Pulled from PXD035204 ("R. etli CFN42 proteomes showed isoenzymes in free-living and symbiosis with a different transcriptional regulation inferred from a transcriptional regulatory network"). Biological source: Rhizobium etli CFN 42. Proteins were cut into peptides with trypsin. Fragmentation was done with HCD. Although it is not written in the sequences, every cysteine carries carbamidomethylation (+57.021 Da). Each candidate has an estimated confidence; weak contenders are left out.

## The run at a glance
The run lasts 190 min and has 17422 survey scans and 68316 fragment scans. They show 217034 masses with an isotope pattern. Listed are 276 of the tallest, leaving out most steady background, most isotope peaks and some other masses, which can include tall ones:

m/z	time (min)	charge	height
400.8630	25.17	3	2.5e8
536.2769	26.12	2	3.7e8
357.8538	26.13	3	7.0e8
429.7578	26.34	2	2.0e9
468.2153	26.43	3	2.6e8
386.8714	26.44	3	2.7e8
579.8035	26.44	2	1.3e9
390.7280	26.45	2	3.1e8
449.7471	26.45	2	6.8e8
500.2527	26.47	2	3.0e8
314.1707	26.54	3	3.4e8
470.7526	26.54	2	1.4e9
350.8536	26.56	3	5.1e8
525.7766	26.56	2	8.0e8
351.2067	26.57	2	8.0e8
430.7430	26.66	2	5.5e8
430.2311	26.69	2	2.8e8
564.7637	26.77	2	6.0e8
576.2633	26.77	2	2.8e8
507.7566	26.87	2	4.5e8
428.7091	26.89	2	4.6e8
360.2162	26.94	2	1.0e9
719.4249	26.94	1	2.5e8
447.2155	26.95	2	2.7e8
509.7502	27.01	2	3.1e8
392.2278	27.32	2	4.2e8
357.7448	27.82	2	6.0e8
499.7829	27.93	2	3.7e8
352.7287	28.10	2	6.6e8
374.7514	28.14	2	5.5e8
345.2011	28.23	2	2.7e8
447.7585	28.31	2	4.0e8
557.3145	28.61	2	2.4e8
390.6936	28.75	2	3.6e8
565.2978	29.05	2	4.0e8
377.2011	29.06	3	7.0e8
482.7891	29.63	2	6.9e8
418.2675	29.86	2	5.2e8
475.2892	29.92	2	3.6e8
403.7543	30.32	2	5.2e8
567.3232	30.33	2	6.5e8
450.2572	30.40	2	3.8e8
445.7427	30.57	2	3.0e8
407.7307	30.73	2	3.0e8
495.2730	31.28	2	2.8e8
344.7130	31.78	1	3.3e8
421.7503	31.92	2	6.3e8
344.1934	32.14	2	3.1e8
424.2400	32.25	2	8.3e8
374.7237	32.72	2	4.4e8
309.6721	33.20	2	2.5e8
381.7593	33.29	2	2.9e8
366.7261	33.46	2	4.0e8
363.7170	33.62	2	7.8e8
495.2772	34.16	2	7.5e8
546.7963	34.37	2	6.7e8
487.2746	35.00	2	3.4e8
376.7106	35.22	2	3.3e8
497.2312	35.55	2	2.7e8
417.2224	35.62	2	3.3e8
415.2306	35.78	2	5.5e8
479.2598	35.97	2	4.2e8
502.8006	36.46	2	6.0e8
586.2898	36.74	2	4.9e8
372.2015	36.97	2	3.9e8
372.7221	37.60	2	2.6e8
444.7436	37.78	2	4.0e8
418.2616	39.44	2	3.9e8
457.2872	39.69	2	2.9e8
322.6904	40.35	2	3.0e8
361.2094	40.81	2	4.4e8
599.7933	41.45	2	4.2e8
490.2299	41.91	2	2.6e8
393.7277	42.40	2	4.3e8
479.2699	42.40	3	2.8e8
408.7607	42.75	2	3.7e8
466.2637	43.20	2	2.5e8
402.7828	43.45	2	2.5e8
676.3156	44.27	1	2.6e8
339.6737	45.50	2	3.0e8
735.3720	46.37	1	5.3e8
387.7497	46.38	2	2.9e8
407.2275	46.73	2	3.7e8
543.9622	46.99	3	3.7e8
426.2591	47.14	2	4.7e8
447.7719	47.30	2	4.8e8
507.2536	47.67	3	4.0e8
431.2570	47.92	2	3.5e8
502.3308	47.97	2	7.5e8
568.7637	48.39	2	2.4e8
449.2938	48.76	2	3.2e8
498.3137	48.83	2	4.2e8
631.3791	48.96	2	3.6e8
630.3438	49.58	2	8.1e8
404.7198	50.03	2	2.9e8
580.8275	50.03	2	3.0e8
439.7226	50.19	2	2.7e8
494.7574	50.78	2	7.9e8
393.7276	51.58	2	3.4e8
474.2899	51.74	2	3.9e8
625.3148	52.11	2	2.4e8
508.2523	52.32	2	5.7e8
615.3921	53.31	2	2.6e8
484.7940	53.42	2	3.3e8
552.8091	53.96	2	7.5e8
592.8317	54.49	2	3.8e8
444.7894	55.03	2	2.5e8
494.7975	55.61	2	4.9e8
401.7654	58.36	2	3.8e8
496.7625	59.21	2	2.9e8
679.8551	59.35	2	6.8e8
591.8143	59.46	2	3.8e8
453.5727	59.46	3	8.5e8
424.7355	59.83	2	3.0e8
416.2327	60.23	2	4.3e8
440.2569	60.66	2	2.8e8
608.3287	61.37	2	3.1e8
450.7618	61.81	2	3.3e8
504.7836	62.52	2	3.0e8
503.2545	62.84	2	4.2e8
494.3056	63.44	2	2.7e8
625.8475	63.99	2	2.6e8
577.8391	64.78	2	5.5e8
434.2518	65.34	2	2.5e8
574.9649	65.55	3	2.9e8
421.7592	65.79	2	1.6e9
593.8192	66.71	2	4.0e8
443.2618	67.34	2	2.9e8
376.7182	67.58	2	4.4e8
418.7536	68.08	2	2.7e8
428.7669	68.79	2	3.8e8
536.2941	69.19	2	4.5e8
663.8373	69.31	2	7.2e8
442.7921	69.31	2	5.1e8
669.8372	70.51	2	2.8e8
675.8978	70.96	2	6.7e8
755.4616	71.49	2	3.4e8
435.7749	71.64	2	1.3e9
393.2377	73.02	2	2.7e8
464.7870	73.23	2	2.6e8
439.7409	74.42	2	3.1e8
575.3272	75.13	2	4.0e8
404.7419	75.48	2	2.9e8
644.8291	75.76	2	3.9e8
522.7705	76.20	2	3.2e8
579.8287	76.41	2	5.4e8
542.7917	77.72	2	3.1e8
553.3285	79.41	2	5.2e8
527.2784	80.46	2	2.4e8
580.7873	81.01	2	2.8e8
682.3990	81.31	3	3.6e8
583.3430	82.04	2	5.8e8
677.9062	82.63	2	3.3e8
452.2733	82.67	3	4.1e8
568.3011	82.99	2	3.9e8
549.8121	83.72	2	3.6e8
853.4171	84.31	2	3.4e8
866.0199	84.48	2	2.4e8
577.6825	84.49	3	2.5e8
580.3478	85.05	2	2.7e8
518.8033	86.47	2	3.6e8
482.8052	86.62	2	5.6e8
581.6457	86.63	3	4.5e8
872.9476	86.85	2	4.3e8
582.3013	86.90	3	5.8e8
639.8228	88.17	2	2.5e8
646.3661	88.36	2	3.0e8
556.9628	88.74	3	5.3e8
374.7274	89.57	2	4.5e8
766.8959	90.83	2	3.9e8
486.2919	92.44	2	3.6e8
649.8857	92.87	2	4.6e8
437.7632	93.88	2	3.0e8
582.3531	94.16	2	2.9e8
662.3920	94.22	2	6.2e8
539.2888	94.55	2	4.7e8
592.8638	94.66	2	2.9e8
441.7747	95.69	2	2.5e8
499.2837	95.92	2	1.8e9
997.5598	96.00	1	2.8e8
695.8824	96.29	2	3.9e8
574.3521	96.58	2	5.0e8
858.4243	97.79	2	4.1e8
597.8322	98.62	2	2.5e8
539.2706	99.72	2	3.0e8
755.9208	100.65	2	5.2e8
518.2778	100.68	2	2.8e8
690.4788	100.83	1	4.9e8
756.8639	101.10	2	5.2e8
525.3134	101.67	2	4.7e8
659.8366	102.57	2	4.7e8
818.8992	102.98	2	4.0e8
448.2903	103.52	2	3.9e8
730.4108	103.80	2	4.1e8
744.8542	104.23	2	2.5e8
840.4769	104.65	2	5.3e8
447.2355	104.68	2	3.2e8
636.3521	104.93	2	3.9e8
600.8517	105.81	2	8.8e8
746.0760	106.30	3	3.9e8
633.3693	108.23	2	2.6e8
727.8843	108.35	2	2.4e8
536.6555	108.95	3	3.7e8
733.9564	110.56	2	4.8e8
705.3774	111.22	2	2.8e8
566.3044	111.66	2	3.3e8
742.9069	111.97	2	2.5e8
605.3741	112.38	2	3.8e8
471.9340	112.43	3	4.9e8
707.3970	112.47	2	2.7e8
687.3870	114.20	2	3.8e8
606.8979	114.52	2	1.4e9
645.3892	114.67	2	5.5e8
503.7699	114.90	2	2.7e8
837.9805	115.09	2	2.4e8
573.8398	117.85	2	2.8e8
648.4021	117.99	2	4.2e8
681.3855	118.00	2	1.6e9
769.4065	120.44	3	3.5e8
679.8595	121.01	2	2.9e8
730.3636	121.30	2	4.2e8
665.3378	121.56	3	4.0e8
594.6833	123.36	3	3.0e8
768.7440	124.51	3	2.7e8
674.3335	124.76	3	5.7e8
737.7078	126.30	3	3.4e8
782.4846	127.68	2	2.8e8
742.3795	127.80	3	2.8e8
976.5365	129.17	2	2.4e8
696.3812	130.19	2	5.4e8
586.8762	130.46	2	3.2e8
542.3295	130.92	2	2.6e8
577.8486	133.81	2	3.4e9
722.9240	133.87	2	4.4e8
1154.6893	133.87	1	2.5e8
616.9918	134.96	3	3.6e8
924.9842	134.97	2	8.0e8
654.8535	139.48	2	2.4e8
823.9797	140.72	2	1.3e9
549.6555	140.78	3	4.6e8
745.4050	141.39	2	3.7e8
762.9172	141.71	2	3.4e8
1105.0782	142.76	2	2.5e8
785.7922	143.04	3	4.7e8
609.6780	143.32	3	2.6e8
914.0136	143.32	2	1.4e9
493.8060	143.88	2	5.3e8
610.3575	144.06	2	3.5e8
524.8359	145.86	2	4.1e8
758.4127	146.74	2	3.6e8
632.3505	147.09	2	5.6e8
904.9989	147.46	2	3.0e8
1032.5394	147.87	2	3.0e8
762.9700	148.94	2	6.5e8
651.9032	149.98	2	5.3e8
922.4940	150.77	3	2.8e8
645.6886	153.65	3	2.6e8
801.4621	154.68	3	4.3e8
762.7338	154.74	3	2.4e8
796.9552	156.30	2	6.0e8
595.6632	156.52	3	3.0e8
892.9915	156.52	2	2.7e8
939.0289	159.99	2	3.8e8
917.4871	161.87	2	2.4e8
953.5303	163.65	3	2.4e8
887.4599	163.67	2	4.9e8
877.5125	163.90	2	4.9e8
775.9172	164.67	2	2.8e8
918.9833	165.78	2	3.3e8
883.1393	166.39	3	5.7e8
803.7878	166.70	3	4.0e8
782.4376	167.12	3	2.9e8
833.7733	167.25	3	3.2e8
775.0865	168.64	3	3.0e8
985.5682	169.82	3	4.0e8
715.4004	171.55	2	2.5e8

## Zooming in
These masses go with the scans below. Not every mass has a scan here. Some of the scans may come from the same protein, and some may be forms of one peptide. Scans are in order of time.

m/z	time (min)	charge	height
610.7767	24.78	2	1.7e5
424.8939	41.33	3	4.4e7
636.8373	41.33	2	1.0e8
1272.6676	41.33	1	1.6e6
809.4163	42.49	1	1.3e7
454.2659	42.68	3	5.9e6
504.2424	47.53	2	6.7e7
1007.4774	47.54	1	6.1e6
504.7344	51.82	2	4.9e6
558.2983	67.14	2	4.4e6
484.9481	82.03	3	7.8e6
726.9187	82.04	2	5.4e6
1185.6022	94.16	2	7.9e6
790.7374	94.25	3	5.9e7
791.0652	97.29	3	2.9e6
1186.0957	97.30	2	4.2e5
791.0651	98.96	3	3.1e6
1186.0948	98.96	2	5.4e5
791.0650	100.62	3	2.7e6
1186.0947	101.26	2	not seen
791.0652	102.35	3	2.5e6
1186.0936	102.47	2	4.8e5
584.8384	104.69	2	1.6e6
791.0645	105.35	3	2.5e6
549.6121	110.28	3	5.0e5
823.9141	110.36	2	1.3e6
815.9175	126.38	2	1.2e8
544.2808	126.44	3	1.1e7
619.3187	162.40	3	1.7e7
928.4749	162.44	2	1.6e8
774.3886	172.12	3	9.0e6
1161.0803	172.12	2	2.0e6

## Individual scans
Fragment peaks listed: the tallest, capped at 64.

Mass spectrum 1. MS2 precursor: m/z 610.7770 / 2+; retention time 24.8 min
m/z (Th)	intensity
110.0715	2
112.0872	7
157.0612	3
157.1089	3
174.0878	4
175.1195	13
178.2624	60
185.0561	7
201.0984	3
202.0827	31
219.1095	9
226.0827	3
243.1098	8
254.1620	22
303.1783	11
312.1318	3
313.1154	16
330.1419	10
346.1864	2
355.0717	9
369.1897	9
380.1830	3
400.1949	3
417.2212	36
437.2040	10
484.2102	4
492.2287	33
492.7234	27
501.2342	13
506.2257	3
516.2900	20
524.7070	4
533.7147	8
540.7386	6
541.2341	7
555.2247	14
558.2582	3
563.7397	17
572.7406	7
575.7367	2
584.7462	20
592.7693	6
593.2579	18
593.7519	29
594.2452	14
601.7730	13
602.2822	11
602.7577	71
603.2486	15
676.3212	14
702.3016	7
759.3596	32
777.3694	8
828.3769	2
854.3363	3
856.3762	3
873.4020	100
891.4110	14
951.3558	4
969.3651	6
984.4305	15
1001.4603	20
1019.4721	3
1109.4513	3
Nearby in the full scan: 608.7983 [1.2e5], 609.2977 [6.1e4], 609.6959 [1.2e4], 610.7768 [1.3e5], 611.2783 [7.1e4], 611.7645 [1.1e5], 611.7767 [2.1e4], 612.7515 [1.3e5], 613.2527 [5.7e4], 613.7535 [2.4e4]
Assignment: SNQNTCVNQR, probability 0.99
Peak annotations: {"y1": 175.1195, "y2": 303.1783, "y3": 417.2212, "y4": 516.2900, "y5": 676.3212, "y6": 777.3694, "y7": 891.4110, "y8": 1019.4721, "b2": 202.0827, "b3": 330.1419, "y1-H2O": 157.1089, "y3-NH3": 400.1949, "y6-H2O": 759.3596, "y6-H2O++": 380.1830, "y7-H2O": 873.4020, "y7-H2O++": 437.2040, "y8-H2O": 1001.4603, "y8-H2O++": 501.2342, "y9-H2O++": 558.2582, "b2-NH3": 185.0561, "b3-H2O": 312.1318, "b3-NH3": 313.1154, "a2": 174.0878, "precursor-H2O++": 601.7730, "int(NQ)": 243.1098, "imm(R-NH3)": 112.0872}

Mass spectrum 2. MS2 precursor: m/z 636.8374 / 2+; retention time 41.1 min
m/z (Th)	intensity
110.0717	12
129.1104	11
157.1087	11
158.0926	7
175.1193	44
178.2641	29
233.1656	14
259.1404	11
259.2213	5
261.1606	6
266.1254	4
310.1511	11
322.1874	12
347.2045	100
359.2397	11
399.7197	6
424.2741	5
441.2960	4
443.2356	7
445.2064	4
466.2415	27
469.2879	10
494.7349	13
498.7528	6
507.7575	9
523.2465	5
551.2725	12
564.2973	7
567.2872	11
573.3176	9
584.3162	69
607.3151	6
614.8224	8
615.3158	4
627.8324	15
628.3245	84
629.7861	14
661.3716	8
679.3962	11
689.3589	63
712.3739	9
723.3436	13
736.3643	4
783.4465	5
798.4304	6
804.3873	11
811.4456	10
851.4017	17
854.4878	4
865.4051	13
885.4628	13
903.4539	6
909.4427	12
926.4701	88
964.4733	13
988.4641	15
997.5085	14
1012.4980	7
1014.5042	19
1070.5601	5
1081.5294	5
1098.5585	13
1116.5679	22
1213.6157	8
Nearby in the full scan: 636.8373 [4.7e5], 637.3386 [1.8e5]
Assignment: RGGVVDQVDATR, probability 0.99
Peak annotations: {"y1": 175.1193, "y3": 347.2045, "y6": 689.3589, "y7": 804.3873, "y8": 903.4539, "y11": 1116.5679, "b5": 469.2879, "b6": 584.3162, "b7": 712.3739, "b8": 811.4456, "b9": 926.4701, "b10": 997.5085, "b11": 1098.5585, "y1-H2O": 157.1087, "y1-NH3": 158.0926, "y2-NH3": 259.1404, "y4-NH3": 445.2064, "b6-NH3": 567.2872, "b9-NH3": 909.4427, "b11-NH3": 1081.5294, "a5": 441.2960, "a8": 783.4465, "a11": 1070.5601, "precursor-H2O++": 627.8324, "precursor-NH3++": 628.3245}

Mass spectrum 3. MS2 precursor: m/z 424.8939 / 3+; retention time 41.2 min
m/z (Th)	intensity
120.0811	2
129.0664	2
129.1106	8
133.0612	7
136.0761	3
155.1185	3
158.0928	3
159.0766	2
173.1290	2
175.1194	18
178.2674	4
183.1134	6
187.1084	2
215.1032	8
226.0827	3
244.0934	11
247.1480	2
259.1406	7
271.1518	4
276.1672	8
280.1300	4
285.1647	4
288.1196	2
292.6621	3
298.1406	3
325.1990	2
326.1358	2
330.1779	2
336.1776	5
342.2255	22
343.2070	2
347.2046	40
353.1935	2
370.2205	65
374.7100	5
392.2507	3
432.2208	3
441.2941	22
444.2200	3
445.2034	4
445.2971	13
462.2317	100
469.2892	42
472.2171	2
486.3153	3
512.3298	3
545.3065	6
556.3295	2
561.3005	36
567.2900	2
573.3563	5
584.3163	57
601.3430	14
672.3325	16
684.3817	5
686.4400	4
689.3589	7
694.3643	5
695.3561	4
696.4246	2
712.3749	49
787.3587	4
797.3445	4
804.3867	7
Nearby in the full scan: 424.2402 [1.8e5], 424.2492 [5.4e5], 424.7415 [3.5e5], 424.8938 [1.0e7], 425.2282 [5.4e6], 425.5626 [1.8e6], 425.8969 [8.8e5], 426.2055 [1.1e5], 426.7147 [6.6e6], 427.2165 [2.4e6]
The same neutral mass as scan 2, at another charge and at about the same time. The peaks in common include that scan's b5, b6, b7, y1, y3, y6 and y7.
Assignment: RGGVVDQVDATR, probability 0.99
Peak annotations: {"y1": 175.1194, "y2": 276.1672, "y3": 347.2046, "y4": 462.2317, "y5": 561.3005, "y6": 689.3589, "y7": 804.3867, "b3": 271.1518, "b4": 370.2205, "b5": 469.2892, "b6": 584.3163, "b6++": 292.6621, "b7": 712.3749, "y1-NH3": 158.0928, "y2-NH3": 259.1406, "y3-NH3": 330.1779, "y4-H2O": 444.2200, "y4-NH3": 445.2034, "y6-NH3": 672.3325, "y6-H2O++": 336.1776, "y7-NH3": 787.3587, "b4-NH3": 353.1935, "b6-NH3": 567.2900, "b7-H2O": 694.3643, "a4": 342.2255, "a5": 441.2941, "a7": 684.3817, "int(VD-CO)": 187.1084, "int(VD)": 215.1032, "int(DQ)": 244.0934, "int(DAT)": 288.1196}

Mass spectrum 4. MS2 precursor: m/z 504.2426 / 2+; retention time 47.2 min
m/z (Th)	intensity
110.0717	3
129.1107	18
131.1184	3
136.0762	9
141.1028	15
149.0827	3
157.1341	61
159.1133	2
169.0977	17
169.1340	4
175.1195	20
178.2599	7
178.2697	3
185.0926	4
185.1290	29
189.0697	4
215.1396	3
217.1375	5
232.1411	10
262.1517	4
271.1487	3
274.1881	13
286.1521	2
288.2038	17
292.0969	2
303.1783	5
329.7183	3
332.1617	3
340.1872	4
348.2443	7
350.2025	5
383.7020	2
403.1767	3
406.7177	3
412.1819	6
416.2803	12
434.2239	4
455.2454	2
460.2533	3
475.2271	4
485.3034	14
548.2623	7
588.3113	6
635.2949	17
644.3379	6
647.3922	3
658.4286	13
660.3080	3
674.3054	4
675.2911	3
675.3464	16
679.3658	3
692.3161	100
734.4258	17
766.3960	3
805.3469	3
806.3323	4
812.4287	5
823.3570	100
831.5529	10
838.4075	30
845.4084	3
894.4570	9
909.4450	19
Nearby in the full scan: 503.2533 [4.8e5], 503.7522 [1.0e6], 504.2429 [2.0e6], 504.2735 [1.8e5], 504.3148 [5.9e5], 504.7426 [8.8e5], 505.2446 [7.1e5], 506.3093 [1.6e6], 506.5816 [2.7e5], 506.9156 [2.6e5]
Assignment: ALMGSNMQR, probability 0.99
Peak annotations: {"y1": 175.1195, "y2": 303.1783, "y3": 434.2239, "y4": 548.2623, "y5": 635.2949, "y6": 692.3161, "y7": 823.3570, "y7++": 412.1819, "b2": 185.1290, "y2-NH3": 286.1521, "y6-H2O": 674.3054, "y6-NH3": 675.2911, "y7-H2O": 805.3469, "y7-NH3": 806.3323, "y7-H2O++": 403.1767, "a2": 157.1341, "int(MG)": 189.0697}

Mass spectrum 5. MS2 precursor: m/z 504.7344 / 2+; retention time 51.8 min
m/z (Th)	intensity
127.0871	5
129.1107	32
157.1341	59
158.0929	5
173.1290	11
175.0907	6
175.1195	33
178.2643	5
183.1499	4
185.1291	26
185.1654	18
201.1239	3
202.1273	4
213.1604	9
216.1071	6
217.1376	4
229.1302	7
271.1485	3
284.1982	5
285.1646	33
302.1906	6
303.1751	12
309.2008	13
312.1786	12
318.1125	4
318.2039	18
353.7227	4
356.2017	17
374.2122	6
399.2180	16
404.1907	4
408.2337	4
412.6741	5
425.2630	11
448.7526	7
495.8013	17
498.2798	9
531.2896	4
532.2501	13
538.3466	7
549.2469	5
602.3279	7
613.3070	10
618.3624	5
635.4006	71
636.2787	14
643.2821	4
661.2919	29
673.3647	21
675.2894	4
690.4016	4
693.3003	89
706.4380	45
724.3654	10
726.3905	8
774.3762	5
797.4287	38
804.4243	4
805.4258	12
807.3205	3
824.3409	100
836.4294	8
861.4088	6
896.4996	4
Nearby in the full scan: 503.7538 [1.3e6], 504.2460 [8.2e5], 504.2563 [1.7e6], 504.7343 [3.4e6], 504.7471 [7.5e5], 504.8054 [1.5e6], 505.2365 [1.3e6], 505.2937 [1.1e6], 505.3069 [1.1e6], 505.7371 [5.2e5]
Relative to scan 4, this peptide measures about 0.98 Da heavier. Shared peaks include scan 4's b2, y1 and y2. Moved by the same mass, divided by the ion's charge: that scan's y4 to 549.2469, y5 to 636.2787, y6 to 693.3003, y7 to 824.3409, y7++ to 412.6741.
Assignment: ALMGSN[+0.9840]MQR, probability 0.80; else ALMGSNMQ[+0.9840]R, probability 0.15
Positional isomers that this scan does not fully resolve.
Peak annotations (top candidate): {"y1": 175.1195, "y2": 303.1751, "y4": 549.2469, "y5": 636.2787, "y6": 693.3003, "y7": 824.3409, "y7++": 412.6741, "b2": 185.1291, "y1-NH3": 158.0929, "y6-H2O": 675.2894, "y7-NH3": 807.3205, "a2": 157.1341}

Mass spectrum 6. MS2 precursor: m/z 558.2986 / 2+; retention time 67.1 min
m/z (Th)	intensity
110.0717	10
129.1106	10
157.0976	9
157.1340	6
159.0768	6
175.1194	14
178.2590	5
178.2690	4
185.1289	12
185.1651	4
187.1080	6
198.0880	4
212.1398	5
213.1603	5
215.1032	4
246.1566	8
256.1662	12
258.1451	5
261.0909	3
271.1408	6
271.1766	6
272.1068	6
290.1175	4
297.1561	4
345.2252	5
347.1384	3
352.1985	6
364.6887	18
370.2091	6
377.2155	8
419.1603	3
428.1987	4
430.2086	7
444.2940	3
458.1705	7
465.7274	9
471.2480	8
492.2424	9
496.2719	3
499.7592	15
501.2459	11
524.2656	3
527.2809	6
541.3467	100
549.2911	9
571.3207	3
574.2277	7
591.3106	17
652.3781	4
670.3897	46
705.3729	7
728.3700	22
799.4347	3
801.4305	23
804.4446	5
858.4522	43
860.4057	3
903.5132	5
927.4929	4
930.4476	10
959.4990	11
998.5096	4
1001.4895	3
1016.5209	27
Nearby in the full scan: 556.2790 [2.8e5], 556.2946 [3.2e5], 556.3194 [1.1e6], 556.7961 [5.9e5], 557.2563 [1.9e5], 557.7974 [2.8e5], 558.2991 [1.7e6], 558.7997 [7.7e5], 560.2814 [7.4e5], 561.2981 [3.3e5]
Assignment: VGTGMEPVVAR, probability 0.99
Peak annotations: {"y1": 175.1194, "y2": 246.1566, "y3": 345.2252, "y4": 444.2940, "y5": 541.3467, "y5++": 271.1766, "y6": 670.3897, "y7": 801.4305, "y8": 858.4522, "y9": 959.4990, "y10": 1016.5209, "b2": 157.0976, "b3": 258.1451, "y6-H2O": 652.3781, "y9-H2O++": 471.2480, "y10-H2O": 998.5096, "y10-H2O++": 499.7592, "b4-H2O": 297.1561, "b5-H2O": 428.1987, "precursor-H2O++": 549.2911, "int(GT)": 159.0768, "int(ME)": 261.0909, "int(TGM-H2O)": 272.1068, "int(TGM)": 290.1175, "int(GTGM)": 347.1384, "int(TGME)": 419.1603}

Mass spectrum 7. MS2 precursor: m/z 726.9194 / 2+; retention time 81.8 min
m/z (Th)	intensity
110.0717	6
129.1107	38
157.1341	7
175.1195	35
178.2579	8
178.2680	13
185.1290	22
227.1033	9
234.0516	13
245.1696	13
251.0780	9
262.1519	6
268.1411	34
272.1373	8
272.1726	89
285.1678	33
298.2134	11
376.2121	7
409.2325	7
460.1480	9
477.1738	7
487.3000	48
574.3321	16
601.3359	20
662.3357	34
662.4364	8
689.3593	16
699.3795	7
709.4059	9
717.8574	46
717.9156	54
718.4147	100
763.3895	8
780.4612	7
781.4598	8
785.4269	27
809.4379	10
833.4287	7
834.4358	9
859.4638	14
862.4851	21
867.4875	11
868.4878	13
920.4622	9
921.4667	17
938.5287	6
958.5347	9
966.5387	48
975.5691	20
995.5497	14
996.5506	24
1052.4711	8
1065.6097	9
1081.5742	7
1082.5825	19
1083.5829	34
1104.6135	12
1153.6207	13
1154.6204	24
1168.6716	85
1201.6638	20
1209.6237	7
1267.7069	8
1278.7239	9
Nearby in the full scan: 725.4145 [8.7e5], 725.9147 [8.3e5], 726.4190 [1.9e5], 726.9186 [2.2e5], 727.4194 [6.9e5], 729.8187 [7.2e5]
Assignment: QRPLVTVGDVVNR, probability 0.99
Peak annotations: {"y1": 175.1195, "y4": 487.3000, "y8": 859.4638, "y9": 958.5347, "y11": 1168.6716, "b2": 285.1678, "b9": 966.5387, "b10": 1065.6097, "b12": 1278.7239, "y2-NH3": 272.1373, "b2-NH3": 268.1411, "b11-NH3++": 574.3321, "precursor-H2O++": 717.9156}

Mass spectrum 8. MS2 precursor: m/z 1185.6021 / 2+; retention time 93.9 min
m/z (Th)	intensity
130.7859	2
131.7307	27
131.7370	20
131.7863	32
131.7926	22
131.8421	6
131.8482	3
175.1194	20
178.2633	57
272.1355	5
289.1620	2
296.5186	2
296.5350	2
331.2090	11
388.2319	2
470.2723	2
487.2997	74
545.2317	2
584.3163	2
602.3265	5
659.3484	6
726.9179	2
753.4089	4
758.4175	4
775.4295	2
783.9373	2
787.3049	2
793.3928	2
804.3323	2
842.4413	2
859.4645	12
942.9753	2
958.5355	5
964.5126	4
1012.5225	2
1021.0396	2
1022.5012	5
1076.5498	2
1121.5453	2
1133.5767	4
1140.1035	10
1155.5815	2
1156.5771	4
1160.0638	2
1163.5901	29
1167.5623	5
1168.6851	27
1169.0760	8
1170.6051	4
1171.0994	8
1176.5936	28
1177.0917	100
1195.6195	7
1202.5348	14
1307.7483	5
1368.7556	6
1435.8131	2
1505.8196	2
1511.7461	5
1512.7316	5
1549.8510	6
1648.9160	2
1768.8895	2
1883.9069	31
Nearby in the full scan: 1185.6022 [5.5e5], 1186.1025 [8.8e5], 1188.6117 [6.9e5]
Compared with scan 7, the neutral mass is about 917.37 Da heavier. Shared peaks include that scan's y1, y4, y8 and y9. Shifted by that mass: scan 7's b2 to 1202.5348 (b10 here), b9 to 1883.9069 (b17 here).
Assignment: SNQNTCVNQRPLVTVGDVVNR, probability 0.99
Peak annotations: {"y1": 175.1194, "y2": 289.1620, "y3": 388.2319, "y4": 487.2997, "y5": 602.3265, "y6": 659.3484, "y7": 758.4175, "y8": 859.4645, "y9": 958.5355, "y13++": 726.9179, "y14++": 783.9373, "y18++": 1021.0396, "b5": 545.2317, "b7": 804.3323, "b10": 1202.5348, "b13": 1511.7461, "b16": 1768.8895, "b17": 1883.9069, "y2-NH3": 272.1355, "y4-NH3": 470.2723, "y5-H2O": 584.3163, "y8-NH3": 842.4413, "y12-NH3": 1307.7483, "y13-NH3": 1435.8131, "y14-NH3": 1549.8510, "y14-NH3++": 775.4295, "y15-NH3": 1648.9160, "y18-NH3++": 1012.5225, "y19-NH3++": 1076.5498, "y20-NH3++": 1133.5767, "b7-NH3": 787.3049, "precursor-H2O++": 1176.5936, "precursor-NH3++": 1177.0917}

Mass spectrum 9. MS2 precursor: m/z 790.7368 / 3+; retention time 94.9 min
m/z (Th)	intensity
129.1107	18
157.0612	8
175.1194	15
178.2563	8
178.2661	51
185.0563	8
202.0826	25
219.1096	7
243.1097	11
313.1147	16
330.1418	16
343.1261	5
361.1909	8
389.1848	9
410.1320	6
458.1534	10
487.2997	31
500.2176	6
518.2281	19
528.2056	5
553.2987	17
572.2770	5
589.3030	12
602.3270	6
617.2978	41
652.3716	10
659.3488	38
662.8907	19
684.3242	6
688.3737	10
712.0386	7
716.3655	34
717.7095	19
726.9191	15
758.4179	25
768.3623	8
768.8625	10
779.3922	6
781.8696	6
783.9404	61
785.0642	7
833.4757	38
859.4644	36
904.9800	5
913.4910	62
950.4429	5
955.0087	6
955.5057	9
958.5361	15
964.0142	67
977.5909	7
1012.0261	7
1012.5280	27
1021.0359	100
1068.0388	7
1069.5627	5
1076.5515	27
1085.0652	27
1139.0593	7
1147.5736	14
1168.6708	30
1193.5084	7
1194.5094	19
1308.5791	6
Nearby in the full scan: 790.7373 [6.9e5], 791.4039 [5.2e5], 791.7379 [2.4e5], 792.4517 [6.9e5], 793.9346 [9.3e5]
Same neutral mass as scan 8, at another charge. Shared peaks include that scan's y5, y6, y7, y8, y9, y13++, y14++ and y18++.
Assignment: SNQNTCVNQRPLVTVGDVVNR, probability 0.99
Peak annotations: {"y1": 175.1194, "y4": 487.2997, "y5": 602.3270, "y6": 659.3488, "y7": 758.4179, "y8": 859.4644, "y9": 958.5361, "y11": 1168.6708, "y12++": 662.8907, "y13++": 726.9191, "y14++": 783.9404, "y15++": 833.4757, "y16++": 913.4910, "y17++": 964.0142, "y18++": 1021.0359, "y19++": 1085.0652, "b2": 202.0826, "b3": 330.1418, "y16-NH3++": 904.9800, "y17-H2O++": 955.0087, "y17-NH3++": 955.5057, "y18-H2O++": 1012.0261, "y18-NH3++": 1012.5280, "y19-NH3++": 1076.5515, "b2-NH3": 185.0563, "b3-NH3": 313.1147, "b5-NH3": 528.2056, "precursor-NH3+++": 785.0642, "int(NQ)": 243.1097}

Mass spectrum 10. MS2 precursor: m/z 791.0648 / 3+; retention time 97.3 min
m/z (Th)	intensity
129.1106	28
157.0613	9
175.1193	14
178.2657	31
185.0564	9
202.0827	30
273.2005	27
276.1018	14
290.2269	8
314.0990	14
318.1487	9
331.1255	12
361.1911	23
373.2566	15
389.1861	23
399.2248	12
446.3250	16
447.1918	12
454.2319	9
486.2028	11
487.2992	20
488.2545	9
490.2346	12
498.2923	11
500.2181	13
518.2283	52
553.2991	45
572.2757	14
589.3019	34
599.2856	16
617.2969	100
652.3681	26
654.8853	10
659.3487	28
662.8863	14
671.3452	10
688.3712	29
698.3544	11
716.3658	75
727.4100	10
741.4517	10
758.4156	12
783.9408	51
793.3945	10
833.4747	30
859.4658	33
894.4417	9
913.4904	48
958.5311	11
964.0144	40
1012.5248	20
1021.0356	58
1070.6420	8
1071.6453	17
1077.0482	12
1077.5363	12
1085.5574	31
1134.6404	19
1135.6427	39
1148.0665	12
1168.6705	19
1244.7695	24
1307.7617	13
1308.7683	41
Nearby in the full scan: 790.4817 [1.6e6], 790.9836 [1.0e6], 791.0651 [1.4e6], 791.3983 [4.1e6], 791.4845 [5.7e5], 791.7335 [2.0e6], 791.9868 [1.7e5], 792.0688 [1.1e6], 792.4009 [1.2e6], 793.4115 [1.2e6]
Against scan 8, the neutral mass is about 0.98 Da heavier. The peaks in common include that scan's y1, y4, y6, y7, y8, y9, y14++ and y18++.
Assignment: SNQ[+0.9840]NTCVNQRPLVTVGDVVNR, probability 0.99
Peak annotations: {"y1": 175.1193, "y4": 487.2992, "y6": 659.3487, "y7": 758.4156, "y8": 859.4658, "y9": 958.5311, "y11": 1168.6705, "y12++": 662.8863, "y14++": 783.9408, "y15++": 833.4747, "y16++": 913.4904, "y17++": 964.0144, "y18++": 1021.0356, "y19++": 1085.5574, "b2": 202.0827, "b3": 331.1255, "y18-NH3++": 1012.5248, "y19-NH3++": 1077.0482, "b2-NH3": 185.0564, "b3-NH3": 314.0990}

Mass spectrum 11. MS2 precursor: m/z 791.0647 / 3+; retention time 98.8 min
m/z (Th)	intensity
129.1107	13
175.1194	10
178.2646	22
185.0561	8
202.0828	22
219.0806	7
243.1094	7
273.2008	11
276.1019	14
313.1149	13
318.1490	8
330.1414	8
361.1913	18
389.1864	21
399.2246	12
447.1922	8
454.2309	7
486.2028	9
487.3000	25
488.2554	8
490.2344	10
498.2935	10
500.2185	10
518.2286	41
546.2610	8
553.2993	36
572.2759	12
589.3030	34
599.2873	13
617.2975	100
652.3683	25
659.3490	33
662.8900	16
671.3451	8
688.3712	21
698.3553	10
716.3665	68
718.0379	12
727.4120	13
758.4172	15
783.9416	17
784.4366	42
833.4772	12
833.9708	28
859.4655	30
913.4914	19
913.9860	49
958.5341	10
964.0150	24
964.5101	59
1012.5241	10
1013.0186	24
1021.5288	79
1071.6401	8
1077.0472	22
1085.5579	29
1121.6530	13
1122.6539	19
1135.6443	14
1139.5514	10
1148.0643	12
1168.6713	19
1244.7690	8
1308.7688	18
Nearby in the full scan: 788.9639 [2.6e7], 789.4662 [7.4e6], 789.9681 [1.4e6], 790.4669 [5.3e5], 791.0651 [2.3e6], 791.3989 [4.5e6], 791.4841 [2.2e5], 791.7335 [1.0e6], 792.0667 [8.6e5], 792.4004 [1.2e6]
Same precursor as scan 10. A modification may sit on another residue here, which would move the fragments between the two sites. Recurring here: scan 10's y4, y6, y7, y8, y9, y11, y12++ and y19++.
Assignment: SNQNTCVNQ[+0.9840]RPLVTVGDVVNR, probability 0.90; else SNQNTCVN[+0.9840]QRPLVTVGDVVNR, probability 0.05
Positional isomers that this scan does not fully resolve.
Peak annotations (top candidate): {"y1": 175.1194, "y4": 487.3000, "y6": 659.3490, "y7": 758.4172, "y8": 859.4655, "y9": 958.5341, "y11": 1168.6713, "y12++": 662.8900, "y13++": 727.4120, "y14++": 784.4366, "y15++": 833.9708, "y16++": 913.9860, "y17++": 964.5101, "y18++": 1021.5288, "y19++": 1085.5579, "b2": 202.0828, "b3": 330.1414, "y18-H2O++": 1012.5241, "y18-NH3++": 1013.0186, "y19-NH3++": 1077.0472, "b2-NH3": 185.0561, "b3-NH3": 313.1149, "int(NQ)": 243.1094}

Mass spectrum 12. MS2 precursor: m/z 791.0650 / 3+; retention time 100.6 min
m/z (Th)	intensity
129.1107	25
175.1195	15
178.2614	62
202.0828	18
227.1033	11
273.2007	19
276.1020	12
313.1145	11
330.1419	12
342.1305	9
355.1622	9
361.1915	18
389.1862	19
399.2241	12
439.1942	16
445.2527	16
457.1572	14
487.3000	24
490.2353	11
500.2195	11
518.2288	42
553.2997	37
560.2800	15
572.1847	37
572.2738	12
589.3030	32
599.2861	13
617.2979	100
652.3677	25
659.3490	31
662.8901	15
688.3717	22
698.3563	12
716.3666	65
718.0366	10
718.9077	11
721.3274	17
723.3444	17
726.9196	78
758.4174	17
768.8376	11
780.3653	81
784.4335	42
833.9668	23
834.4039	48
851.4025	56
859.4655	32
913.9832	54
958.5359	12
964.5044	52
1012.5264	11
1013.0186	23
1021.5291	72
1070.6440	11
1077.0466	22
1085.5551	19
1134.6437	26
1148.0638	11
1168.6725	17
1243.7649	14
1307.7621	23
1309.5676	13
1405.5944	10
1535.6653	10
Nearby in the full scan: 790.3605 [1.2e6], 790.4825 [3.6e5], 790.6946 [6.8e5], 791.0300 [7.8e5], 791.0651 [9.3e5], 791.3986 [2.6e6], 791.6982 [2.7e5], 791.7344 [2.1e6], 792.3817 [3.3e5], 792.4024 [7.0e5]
Same precursor as scan 10, but 3 min later. A modification may sit on another residue here, which would move the fragments between the two sites. Shared peaks include that scan's y4, y6, y7, y8, y9, y11, y12++ and y19++.
Assignment: SNQNTCVN[+0.9840]QRPLVTVGDVVNR, probability 0.95
Peak annotations: {"y1": 175.1195, "y4": 487.3000, "y6": 659.3490, "y7": 758.4174, "y8": 859.4655, "y9": 958.5359, "y11": 1168.6725, "y12++": 662.8901, "y13++": 726.9196, "y14++": 784.4335, "y15++": 833.9668, "y16++": 913.9832, "y17++": 964.5044, "y18++": 1021.5291, "y19++": 1085.5551, "b2": 202.0828, "b3": 330.1419, "y18-H2O++": 1012.5264, "y18-NH3++": 1013.0186, "y19-NH3++": 1077.0466, "b3-NH3": 313.1145}

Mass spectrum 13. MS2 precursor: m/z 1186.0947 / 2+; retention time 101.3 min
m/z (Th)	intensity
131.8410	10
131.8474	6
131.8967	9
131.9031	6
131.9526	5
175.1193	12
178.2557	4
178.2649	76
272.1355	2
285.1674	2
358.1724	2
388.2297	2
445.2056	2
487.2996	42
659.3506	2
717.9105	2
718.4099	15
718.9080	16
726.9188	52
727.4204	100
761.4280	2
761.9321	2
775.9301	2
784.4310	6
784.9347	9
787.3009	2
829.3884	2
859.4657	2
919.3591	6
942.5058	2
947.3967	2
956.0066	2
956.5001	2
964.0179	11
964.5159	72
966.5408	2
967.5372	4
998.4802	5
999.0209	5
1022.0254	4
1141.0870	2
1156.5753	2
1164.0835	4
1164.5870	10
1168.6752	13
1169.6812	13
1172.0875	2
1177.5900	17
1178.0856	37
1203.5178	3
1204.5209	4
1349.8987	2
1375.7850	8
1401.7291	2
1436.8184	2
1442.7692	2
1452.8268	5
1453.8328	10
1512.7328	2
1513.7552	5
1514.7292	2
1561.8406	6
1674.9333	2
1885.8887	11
The same neutral mass as scan 12, at another charge. Shared peaks include that scan's y1, y4, y6, y8, y11, y13++, y14++ and y17++.
Assignment: SNQNTCVN[+0.9840]QRPLVTVGDVVNR, probability 0.90
Peak annotations: {"y1": 175.1193, "y3": 388.2297, "y4": 487.2996, "y6": 659.3506, "y8": 859.4657, "y11": 1168.6752, "y13": 1452.8268, "y13++": 726.9188, "y14++": 784.4310, "y17++": 964.5159, "b8": 919.3591, "b10": 1203.5178, "b13": 1512.7328, "y2-NH3": 272.1355, "y13-H2O++": 717.9105, "y13-NH3++": 718.4099, "y14-NH3++": 775.9301, "b7-NH3": 787.3009, "precursor-NH3++": 1177.5900, "y13-NH3++ isotope": 718.9080, "y14++ isotope": 784.9347, "y11 isotope": 1169.6812, "precursor-NH3++ isotope": 1178.0856}

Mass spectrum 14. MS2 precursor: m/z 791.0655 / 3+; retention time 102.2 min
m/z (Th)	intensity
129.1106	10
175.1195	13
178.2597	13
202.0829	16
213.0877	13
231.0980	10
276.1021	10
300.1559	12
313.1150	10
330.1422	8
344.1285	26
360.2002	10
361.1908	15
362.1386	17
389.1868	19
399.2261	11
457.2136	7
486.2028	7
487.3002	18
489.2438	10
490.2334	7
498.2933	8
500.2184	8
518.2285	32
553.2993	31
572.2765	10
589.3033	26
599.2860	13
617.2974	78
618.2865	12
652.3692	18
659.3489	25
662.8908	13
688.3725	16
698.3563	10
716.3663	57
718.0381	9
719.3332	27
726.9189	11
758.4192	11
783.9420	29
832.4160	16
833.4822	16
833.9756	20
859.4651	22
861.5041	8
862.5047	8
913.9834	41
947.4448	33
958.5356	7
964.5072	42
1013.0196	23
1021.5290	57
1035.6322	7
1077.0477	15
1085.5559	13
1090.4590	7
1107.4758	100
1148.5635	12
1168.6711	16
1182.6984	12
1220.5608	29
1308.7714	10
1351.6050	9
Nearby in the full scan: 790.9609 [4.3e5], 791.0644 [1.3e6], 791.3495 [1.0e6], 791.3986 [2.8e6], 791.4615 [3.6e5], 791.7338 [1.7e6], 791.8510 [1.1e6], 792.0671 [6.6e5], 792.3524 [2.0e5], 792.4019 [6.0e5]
Same neutral mass as scan 13, at another charge. Recurring here: that scan's y1, y4, y6, y8, y11, y13++ and y17++.
Assignment: SNQNTCVN[+0.9840]QRPLVTVGDVVNR, probability 0.60
Peak annotations: {"y1": 175.1195, "y4": 487.3002, "y6": 659.3489, "y7": 758.4192, "y8": 859.4651, "y9": 958.5356, "y11": 1168.6711, "y12++": 662.8908, "y13++": 726.9189, "y15++": 833.9756, "y16++": 913.9834, "y17++": 964.5072, "y18++": 1021.5290, "y19++": 1085.5559, "b2": 202.0829, "b3": 330.1422, "y18-NH3++": 1013.0196, "y19-NH3++": 1077.0477, "b3-NH3": 313.1150}

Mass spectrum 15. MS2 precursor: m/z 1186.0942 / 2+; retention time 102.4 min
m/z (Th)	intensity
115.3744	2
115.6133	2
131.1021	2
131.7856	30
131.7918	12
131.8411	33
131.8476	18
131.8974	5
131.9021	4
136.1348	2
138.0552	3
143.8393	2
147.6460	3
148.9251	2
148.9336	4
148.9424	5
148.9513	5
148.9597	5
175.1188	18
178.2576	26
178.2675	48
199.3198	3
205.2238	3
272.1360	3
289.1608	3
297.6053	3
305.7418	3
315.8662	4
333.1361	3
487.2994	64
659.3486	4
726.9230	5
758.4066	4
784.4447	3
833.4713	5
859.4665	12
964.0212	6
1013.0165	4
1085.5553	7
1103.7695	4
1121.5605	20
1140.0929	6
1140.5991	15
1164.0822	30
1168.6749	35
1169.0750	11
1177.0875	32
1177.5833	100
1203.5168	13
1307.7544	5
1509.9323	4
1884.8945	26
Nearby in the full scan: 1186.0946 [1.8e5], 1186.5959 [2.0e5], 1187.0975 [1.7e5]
Assignment: SNQ[+0.9840]NTCVNQRPLVTVGDVVNR, probability 0.20; else SNQN[+0.9840]TCVNQRPLVTVGDVVNR, probability 0.15
Positional isomers that this scan does not fully resolve.
Peak annotations (top candidate): {"y1": 175.1188, "y2": 289.1608, "y4": 487.2994, "y6": 659.3486, "y7": 758.4066, "y8": 859.4665, "y11": 1168.6749, "y13++": 726.9230, "y15++": 833.4713, "y17++": 964.0212, "y19++": 1085.5553, "b10": 1203.5168, "b17": 1884.8945, "y2-NH3": 272.1360, "y12-NH3": 1307.7544, "precursor-H2O++": 1177.0875, "precursor-NH3++": 1177.5833}

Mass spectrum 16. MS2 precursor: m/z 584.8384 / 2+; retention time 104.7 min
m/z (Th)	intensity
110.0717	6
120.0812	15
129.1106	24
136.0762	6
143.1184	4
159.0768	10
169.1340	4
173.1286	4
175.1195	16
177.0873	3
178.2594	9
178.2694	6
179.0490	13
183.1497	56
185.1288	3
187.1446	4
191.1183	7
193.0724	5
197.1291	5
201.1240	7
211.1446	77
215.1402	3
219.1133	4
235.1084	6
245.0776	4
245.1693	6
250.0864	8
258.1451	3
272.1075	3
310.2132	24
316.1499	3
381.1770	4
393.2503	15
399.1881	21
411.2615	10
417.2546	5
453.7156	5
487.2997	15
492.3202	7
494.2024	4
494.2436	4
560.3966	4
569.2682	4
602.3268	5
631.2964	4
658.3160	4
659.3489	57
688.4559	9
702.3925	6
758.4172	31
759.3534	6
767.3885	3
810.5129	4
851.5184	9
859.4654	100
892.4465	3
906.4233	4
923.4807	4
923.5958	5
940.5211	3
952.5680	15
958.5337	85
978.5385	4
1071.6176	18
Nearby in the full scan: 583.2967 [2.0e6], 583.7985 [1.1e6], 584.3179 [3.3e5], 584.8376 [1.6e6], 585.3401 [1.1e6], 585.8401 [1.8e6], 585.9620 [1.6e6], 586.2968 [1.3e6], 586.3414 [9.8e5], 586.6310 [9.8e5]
Relative to scan 7, this peptide measures about 284.16 Da lighter. Recurring here: scan 7's y1, y4, y8 and y9.
Assignment: PLVTVGDVVNR, probability 0.99
Peak annotations: {"y1": 175.1195, "y4": 487.2997, "y5": 602.3268, "y6": 659.3489, "y7": 758.4172, "y8": 859.4654, "y9": 958.5337, "y10": 1071.6176, "b2": 211.1446, "b3": 310.2132, "b4": 411.2615, "y9-H2O": 940.5211, "b4-H2O": 393.2503, "b5-H2O": 492.3202, "a2": 183.1497, "int(VT-CO)": 173.1286, "int(VT)": 201.1240, "int(TVG)": 258.1451}

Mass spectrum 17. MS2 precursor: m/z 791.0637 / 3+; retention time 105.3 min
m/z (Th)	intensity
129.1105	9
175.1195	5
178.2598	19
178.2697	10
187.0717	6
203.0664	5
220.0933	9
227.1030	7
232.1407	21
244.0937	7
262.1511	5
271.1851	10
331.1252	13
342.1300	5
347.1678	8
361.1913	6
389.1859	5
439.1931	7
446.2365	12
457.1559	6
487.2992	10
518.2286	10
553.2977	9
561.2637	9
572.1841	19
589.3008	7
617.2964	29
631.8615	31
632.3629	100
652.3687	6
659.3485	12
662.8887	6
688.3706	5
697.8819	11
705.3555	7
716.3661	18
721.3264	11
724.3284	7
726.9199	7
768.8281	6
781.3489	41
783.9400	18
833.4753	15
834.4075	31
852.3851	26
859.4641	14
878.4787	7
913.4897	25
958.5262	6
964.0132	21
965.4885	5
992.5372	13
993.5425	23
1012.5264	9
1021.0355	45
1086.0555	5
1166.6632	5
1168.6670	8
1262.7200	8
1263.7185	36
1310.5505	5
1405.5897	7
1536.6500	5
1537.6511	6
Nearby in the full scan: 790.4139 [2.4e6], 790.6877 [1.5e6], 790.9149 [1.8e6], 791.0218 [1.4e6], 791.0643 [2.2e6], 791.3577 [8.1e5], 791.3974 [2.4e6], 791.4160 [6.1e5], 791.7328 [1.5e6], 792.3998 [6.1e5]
Same precursor as scan 11, but 7 min later. A modification may sit on another residue here, which would move the fragments between the two sites. Shared peaks include scan 11's y1, y4, y6, y8, y9, y11 and y12++.
Assignment: SN[+0.9840]QNTCVNQRPLVTVGDVVNR, probability 0.95
Peak annotations: {"y1": 175.1195, "y4": 487.2992, "y6": 659.3485, "y8": 859.4641, "y9": 958.5262, "y11": 1168.6670, "y12++": 662.8887, "y13++": 726.9199, "y14++": 783.9400, "y15++": 833.4753, "y16++": 913.4897, "y17++": 964.0132, "y18++": 1021.0355, "b2": 203.0664, "b3": 331.1252, "y18-NH3++": 1012.5264}

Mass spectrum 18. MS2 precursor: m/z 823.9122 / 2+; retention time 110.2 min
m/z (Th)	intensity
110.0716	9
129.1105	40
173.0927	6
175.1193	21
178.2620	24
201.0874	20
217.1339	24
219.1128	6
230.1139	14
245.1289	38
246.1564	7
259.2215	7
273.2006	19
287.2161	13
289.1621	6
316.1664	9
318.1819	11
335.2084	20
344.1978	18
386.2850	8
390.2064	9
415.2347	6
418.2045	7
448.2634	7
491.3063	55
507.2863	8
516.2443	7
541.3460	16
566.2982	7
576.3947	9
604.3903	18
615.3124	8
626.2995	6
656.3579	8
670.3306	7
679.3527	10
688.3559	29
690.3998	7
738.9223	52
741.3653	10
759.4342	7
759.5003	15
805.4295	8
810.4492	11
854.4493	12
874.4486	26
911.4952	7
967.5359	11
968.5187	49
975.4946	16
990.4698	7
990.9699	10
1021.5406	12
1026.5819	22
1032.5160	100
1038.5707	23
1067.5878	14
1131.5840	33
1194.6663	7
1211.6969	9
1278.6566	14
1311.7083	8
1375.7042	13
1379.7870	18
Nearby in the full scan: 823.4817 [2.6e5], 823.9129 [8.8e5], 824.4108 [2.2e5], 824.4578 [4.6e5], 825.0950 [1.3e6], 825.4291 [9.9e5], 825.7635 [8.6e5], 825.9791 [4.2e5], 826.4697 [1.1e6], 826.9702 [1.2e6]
Relative to scan 6, this peptide measures about 531.23 Da heavier. Recurring here: that scan's y1, y2 and y5.
Assignment: AEAPFVGTGM[+15.9949]EPVVAR, probability 0.99
Peak annotations: {"y1": 175.1193, "y2": 246.1564, "y5": 541.3460, "y8": 874.4486, "y9": 975.4946, "y10": 1032.5160, "y11": 1131.5840, "y11++": 566.2982, "y12": 1278.6566, "y13": 1375.7042, "y13++": 688.3559, "b2": 201.0874, "b5": 516.2443, "b6": 615.3124, "y8-CH4SO": 810.4492, "y9-CH4SO": 911.4952, "y10-CH4SO": 968.5187, "y11-CH4SO": 1067.5878, "y13-CH4SO": 1311.7083, "y13-CH4SO++": 656.3579, "y13-H2O++": 679.3527, "a2": 173.0927, "int(APF)": 316.1664, "int(PFV)": 344.1978, "int(APFV)": 415.2347}

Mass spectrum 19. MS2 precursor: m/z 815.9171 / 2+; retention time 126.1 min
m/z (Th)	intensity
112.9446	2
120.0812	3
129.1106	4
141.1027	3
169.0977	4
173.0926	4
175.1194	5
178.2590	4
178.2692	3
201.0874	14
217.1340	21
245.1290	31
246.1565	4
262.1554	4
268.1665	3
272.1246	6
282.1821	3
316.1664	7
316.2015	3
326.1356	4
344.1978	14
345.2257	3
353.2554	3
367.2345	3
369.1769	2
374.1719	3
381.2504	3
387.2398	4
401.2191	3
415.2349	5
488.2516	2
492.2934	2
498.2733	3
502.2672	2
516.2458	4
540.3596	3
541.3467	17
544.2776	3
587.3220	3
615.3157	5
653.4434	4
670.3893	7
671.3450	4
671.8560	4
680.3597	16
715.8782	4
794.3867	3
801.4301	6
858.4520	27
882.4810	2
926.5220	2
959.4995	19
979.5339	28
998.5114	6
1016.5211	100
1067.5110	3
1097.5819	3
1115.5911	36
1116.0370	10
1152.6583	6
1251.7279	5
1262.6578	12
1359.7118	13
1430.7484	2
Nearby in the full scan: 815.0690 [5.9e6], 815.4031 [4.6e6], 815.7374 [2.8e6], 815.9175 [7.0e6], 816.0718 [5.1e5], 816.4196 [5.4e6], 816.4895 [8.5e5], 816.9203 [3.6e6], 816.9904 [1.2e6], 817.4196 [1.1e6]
Compared with scan 18, this peptide measures about 15.99 Da lighter. Recurring here: that scan's b2, b5, b6, y1, y2 and y5. Moved by the same mass: that scan's y8 to 858.4520, y9 to 959.4995, y10 to 1016.5211, y11 to 1115.5911, y12 to 1262.6578.
Assignment: AEAPFVGTGMEPVVAR, probability 0.99
Peak annotations: {"y1": 175.1194, "y2": 246.1565, "y3": 345.2257, "y5": 541.3467, "y6": 670.3893, "y7": 801.4301, "y8": 858.4520, "y9": 959.4995, "y10": 1016.5211, "y11": 1115.5911, "y12": 1262.6578, "y13": 1359.7118, "y13++": 680.3597, "y14": 1430.7484, "y14++": 715.8782, "b2": 201.0874, "b3": 272.1246, "b4": 369.1769, "b5": 516.2458, "b6": 615.3157, "y10-H2O": 998.5114, "y11-H2O": 1097.5819, "a2": 173.0926, "a5": 488.2516, "a6": 587.3220, "int(AP-CO)": 141.1027, "int(AP)": 169.0977, "int(PF-CO)": 217.1340, "int(PF)": 245.1290, "int(APF)": 316.1664, "int(PFV)": 344.1978, "int(PVVA)": 367.2345, "int(PFVG)": 401.2191, "int(APFV)": 415.2349, "int(PFVGT)": 502.2672, "imm(F)": 120.0812}

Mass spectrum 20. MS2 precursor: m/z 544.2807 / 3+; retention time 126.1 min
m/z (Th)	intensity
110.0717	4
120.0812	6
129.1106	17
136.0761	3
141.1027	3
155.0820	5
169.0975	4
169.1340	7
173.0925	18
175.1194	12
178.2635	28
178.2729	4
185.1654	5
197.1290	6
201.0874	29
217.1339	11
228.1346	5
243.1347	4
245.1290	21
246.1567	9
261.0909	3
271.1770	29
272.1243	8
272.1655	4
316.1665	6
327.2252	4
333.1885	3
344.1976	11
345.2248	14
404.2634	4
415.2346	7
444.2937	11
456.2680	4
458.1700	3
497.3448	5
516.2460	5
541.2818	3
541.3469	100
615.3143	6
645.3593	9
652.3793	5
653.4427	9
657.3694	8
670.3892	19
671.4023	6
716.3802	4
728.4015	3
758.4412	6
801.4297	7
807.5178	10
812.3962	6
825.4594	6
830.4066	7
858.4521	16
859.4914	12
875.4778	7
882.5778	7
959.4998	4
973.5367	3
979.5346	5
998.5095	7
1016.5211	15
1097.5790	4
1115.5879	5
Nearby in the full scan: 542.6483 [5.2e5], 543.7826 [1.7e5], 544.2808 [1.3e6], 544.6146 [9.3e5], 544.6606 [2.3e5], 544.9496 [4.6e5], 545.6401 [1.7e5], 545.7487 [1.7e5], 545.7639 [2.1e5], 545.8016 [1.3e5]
Same neutral mass as scan 19, at another charge and at about the same time. Recurring here: that scan's y3, y5, y6, y7, y8, y9, y10 and y11.
Assignment: AEAPFVGTGMEPVVAR, probability 0.99
Peak annotations: {"y1": 175.1194, "y2": 246.1567, "y3": 345.2248, "y4": 444.2937, "y5": 541.3469, "y5++": 271.1770, "y6": 670.3892, "y7": 801.4297, "y8": 858.4521, "y9": 959.4998, "y10": 1016.5211, "y11": 1115.5879, "b2": 201.0874, "b3": 272.1243, "b5": 516.2460, "b6": 615.3143, "b9": 830.4066, "y6-H2O": 652.3793, "y10-H2O": 998.5095, "y11-H2O": 1097.5790, "b9-H2O": 812.3962, "a2": 173.0925, "int(AP-CO)": 141.1027, "int(AP)": 169.0975, "int(PV-CO)": 169.1340, "int(PV)": 197.1290, "int(PF-CO)": 217.1339, "int(PF)": 245.1290, "int(ME)": 261.0909, "int(APF)": 316.1665, "int(PFV)": 344.1976, "int(APFV)": 415.2346, "imm(F)": 120.0812}

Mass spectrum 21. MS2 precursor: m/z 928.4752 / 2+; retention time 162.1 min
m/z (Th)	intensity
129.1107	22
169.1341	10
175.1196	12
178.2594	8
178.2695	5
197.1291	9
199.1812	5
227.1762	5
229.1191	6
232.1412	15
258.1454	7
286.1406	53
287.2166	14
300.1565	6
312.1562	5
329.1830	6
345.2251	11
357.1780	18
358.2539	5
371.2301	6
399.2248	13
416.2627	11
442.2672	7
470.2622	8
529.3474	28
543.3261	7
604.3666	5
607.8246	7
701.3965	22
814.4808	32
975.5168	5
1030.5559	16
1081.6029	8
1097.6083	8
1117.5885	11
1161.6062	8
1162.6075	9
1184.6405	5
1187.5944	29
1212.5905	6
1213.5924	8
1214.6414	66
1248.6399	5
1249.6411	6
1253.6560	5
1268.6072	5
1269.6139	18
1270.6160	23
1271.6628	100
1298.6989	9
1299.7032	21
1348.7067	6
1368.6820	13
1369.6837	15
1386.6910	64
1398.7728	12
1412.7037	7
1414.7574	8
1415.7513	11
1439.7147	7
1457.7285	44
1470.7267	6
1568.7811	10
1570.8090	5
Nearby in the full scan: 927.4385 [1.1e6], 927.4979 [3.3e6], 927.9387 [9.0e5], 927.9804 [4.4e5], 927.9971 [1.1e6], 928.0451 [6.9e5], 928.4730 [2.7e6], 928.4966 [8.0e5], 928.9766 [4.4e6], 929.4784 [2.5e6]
Assignment: GDILADGPSTDLGDLALGR, probability 0.99
Peak annotations: {"y1": 175.1196, "y2": 232.1412, "y3": 345.2251, "y4": 416.2627, "y5": 529.3474, "y7": 701.3965, "y8": 814.4808, "y10": 1030.5559, "y11": 1117.5885, "y12": 1214.6414, "y12++": 607.8246, "y13": 1271.6628, "y14": 1386.6910, "y15": 1457.7285, "y16": 1570.8090, "b3": 286.1406, "b4": 399.2248, "b5": 470.2622, "y13-H2O": 1253.6560, "y14-H2O": 1368.6820, "y15-H2O": 1439.7147, "a3": 258.1454, "a4": 371.2301, "a5": 442.2672, "int(IL-CO)": 199.1812, "int(IL)": 227.1762, "int(DI)": 229.1191, "int(LAD)": 300.1565, "int(LADG)": 357.1780, "y14-H2O isotope": 1369.6837}

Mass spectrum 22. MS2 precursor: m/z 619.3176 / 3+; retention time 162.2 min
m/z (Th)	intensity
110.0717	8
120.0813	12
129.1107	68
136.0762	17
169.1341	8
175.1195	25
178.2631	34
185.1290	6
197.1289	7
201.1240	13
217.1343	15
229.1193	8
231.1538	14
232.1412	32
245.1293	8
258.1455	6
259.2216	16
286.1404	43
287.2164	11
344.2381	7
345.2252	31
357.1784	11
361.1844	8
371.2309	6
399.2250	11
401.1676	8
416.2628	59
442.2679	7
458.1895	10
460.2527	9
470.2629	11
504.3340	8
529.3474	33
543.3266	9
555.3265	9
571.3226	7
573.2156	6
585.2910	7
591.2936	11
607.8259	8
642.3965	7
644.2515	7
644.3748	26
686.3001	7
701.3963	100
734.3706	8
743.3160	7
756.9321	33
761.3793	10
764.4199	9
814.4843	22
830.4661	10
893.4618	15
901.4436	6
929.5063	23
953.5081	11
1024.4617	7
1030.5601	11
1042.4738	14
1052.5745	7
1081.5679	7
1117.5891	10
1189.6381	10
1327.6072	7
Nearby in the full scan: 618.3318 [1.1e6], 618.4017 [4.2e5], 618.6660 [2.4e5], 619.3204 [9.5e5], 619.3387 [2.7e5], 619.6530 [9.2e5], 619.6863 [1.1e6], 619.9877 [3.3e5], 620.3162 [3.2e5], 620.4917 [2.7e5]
The same neutral mass as scan 21, in a different charge state and at about the same time. Recurring here: scan 21's y3, y4, y5, y7, y8, y10, y11 and y12++.
Assignment: GDILADGPSTDLGDLALGR, probability 0.99
Peak annotations: {"y1": 175.1195, "y2": 232.1412, "y3": 345.2252, "y4": 416.2628, "y5": 529.3474, "y6": 644.3748, "y7": 701.3963, "y8": 814.4843, "y9": 929.5063, "y10": 1030.5601, "y11": 1117.5891, "y12++": 607.8259, "b3": 286.1404, "b4": 399.2250, "b5": 470.2629, "b6": 585.2910, "b11": 1042.4738, "b14": 1327.6072, "b11-H2O": 1024.4617, "a3": 258.1455, "a4": 371.2309, "a5": 442.2679, "int(LA)": 185.1290, "int(DI-CO)": 201.1240, "int(DI)": 229.1193, "int(LADG)": 357.1784, "int(PSTD)": 401.1676}

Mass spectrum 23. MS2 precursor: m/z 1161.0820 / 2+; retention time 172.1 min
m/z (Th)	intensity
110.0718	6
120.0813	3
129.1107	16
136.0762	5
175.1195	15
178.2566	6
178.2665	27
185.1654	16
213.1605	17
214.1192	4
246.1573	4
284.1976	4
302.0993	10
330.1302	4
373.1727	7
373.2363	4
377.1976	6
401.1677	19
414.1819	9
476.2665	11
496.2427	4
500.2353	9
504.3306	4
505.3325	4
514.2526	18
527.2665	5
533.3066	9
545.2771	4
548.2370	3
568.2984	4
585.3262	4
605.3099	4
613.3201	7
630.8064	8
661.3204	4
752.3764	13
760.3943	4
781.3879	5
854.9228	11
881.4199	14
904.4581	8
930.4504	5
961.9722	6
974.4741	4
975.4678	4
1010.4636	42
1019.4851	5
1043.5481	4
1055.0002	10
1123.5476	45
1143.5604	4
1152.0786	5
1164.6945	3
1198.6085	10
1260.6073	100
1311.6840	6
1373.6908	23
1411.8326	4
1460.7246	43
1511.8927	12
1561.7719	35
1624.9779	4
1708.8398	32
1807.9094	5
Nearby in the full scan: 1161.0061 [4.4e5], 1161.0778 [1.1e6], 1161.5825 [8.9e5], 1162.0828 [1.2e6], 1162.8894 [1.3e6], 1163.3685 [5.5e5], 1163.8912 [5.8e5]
Assignment: IVADDVFTSIHIEEFEVMAR, probability 0.99
Peak annotations: {"y1": 175.1195, "y2": 246.1573, "y3": 377.1976, "y4": 476.2665, "y5": 605.3099, "y6": 752.3764, "y7": 881.4199, "y8": 1010.4636, "y9": 1123.5476, "y10": 1260.6073, "y10++": 630.8064, "y11": 1373.6908, "y12": 1460.7246, "y13": 1561.7719, "y13++": 781.3879, "y14": 1708.8398, "y14++": 854.9228, "y15": 1807.9094, "y15++": 904.4581, "y16++": 961.9722, "y17++": 1019.4851, "y18++": 1055.0002, "b2": 213.1605, "b3": 284.1976, "b5": 514.2526, "b6": 613.3201, "b7": 760.3943, "b11": 1198.6085, "b5-H2O": 496.2427, "b9-H2O": 930.4504, "b10-H2O": 1043.5481, "a2": 185.1654, "a6": 585.3262, "precursor-H2O++": 1152.0786, "int(ADD)": 302.0993, "int(DDV)": 330.1302, "int(VADD)": 401.1677, "imm(H)": 110.0718, "imm(F)": 120.0813}

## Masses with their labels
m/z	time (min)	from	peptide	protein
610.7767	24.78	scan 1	SNQNTCVNQR	rpoB
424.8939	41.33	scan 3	RGGVVDQVDATR	rpoB
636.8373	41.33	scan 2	RGGVVDQVDATR	rpoB
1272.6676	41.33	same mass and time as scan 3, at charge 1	RGGVVDQVDATR	rpoB
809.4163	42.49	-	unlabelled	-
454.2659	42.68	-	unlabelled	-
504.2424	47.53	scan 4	ALMGSNMQR	rpoB
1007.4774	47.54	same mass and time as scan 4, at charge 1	ALMGSNMQR	rpoB
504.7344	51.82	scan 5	ALMGSN[+0.9840]MQR (site uncertain)	rpoB
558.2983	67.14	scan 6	VGTGMEPVVAR	rpoB
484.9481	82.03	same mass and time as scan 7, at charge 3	QRPLVTVGDVVNR	rpoB
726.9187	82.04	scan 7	QRPLVTVGDVVNR	rpoB
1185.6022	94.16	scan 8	SNQNTCVNQRPLVTVGDVVNR	rpoB
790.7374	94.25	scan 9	SNQNTCVNQRPLVTVGDVVNR	rpoB
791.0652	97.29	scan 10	SNQ[+0.9840]NTCVNQRPLVTVGDVVNR	rpoB
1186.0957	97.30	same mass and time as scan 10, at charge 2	SNQ[+0.9840]NTCVNQRPLVTVGDVVNR	rpoB
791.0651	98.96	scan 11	SNQNTCVNQ[+0.9840]RPLVTVGDVVNR (site uncertain)	rpoB
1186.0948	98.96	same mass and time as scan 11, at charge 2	SNQNTCVNQ[+0.9840]RPLVTVGDVVNR (site uncertain)	rpoB
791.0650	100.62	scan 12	SNQNTCVN[+0.9840]QRPLVTVGDVVNR	rpoB
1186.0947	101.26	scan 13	SNQNTCVN[+0.9840]QRPLVTVGDVVNR	rpoB
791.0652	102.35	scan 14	SNQNTCVN[+0.9840]QRPLVTVGDVVNR (uncertain)	rpoB, if the peptide is right
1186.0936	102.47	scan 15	SNQ[+0.9840]NTCVNQRPLVTVGDVVNR (only a guess)	rpoB, if the peptide is right
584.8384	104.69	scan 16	PLVTVGDVVNR	rpoB
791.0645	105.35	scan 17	SN[+0.9840]QNTCVNQRPLVTVGDVVNR	rpoB
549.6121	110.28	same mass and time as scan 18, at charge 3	AEAPFVGTGM[+15.9949]EPVVAR	rpoB
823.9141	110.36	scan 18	AEAPFVGTGM[+15.9949]EPVVAR	rpoB
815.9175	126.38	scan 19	AEAPFVGTGMEPVVAR	rpoB
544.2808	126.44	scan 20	AEAPFVGTGMEPVVAR	rpoB
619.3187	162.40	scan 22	GDILADGPSTDLGDLALGR	rpoB
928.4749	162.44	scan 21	GDILADGPSTDLGDLALGR	rpoB
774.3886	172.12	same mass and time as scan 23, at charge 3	IVADDVFTSIHIEEFEVMAR	rpoB
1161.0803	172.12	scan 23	IVADDVFTSIHIEEFEVMAR	rpoB

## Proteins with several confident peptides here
- Scans 1, 2, 3, 4, 5, 6, 7, 8, 9, 10, 11, 12, 13, 16, 17, 18, 19, 20, 21, 22 and 23: 10 peptides of DNA-directed RNA polymerase subunit beta (rpoB, Q2K9M4). These scans cover residues 689-697, 705-720, 730-741, 768-807 and 831-850 of its 1379 residues. Scans 14 and 15 may belong here too.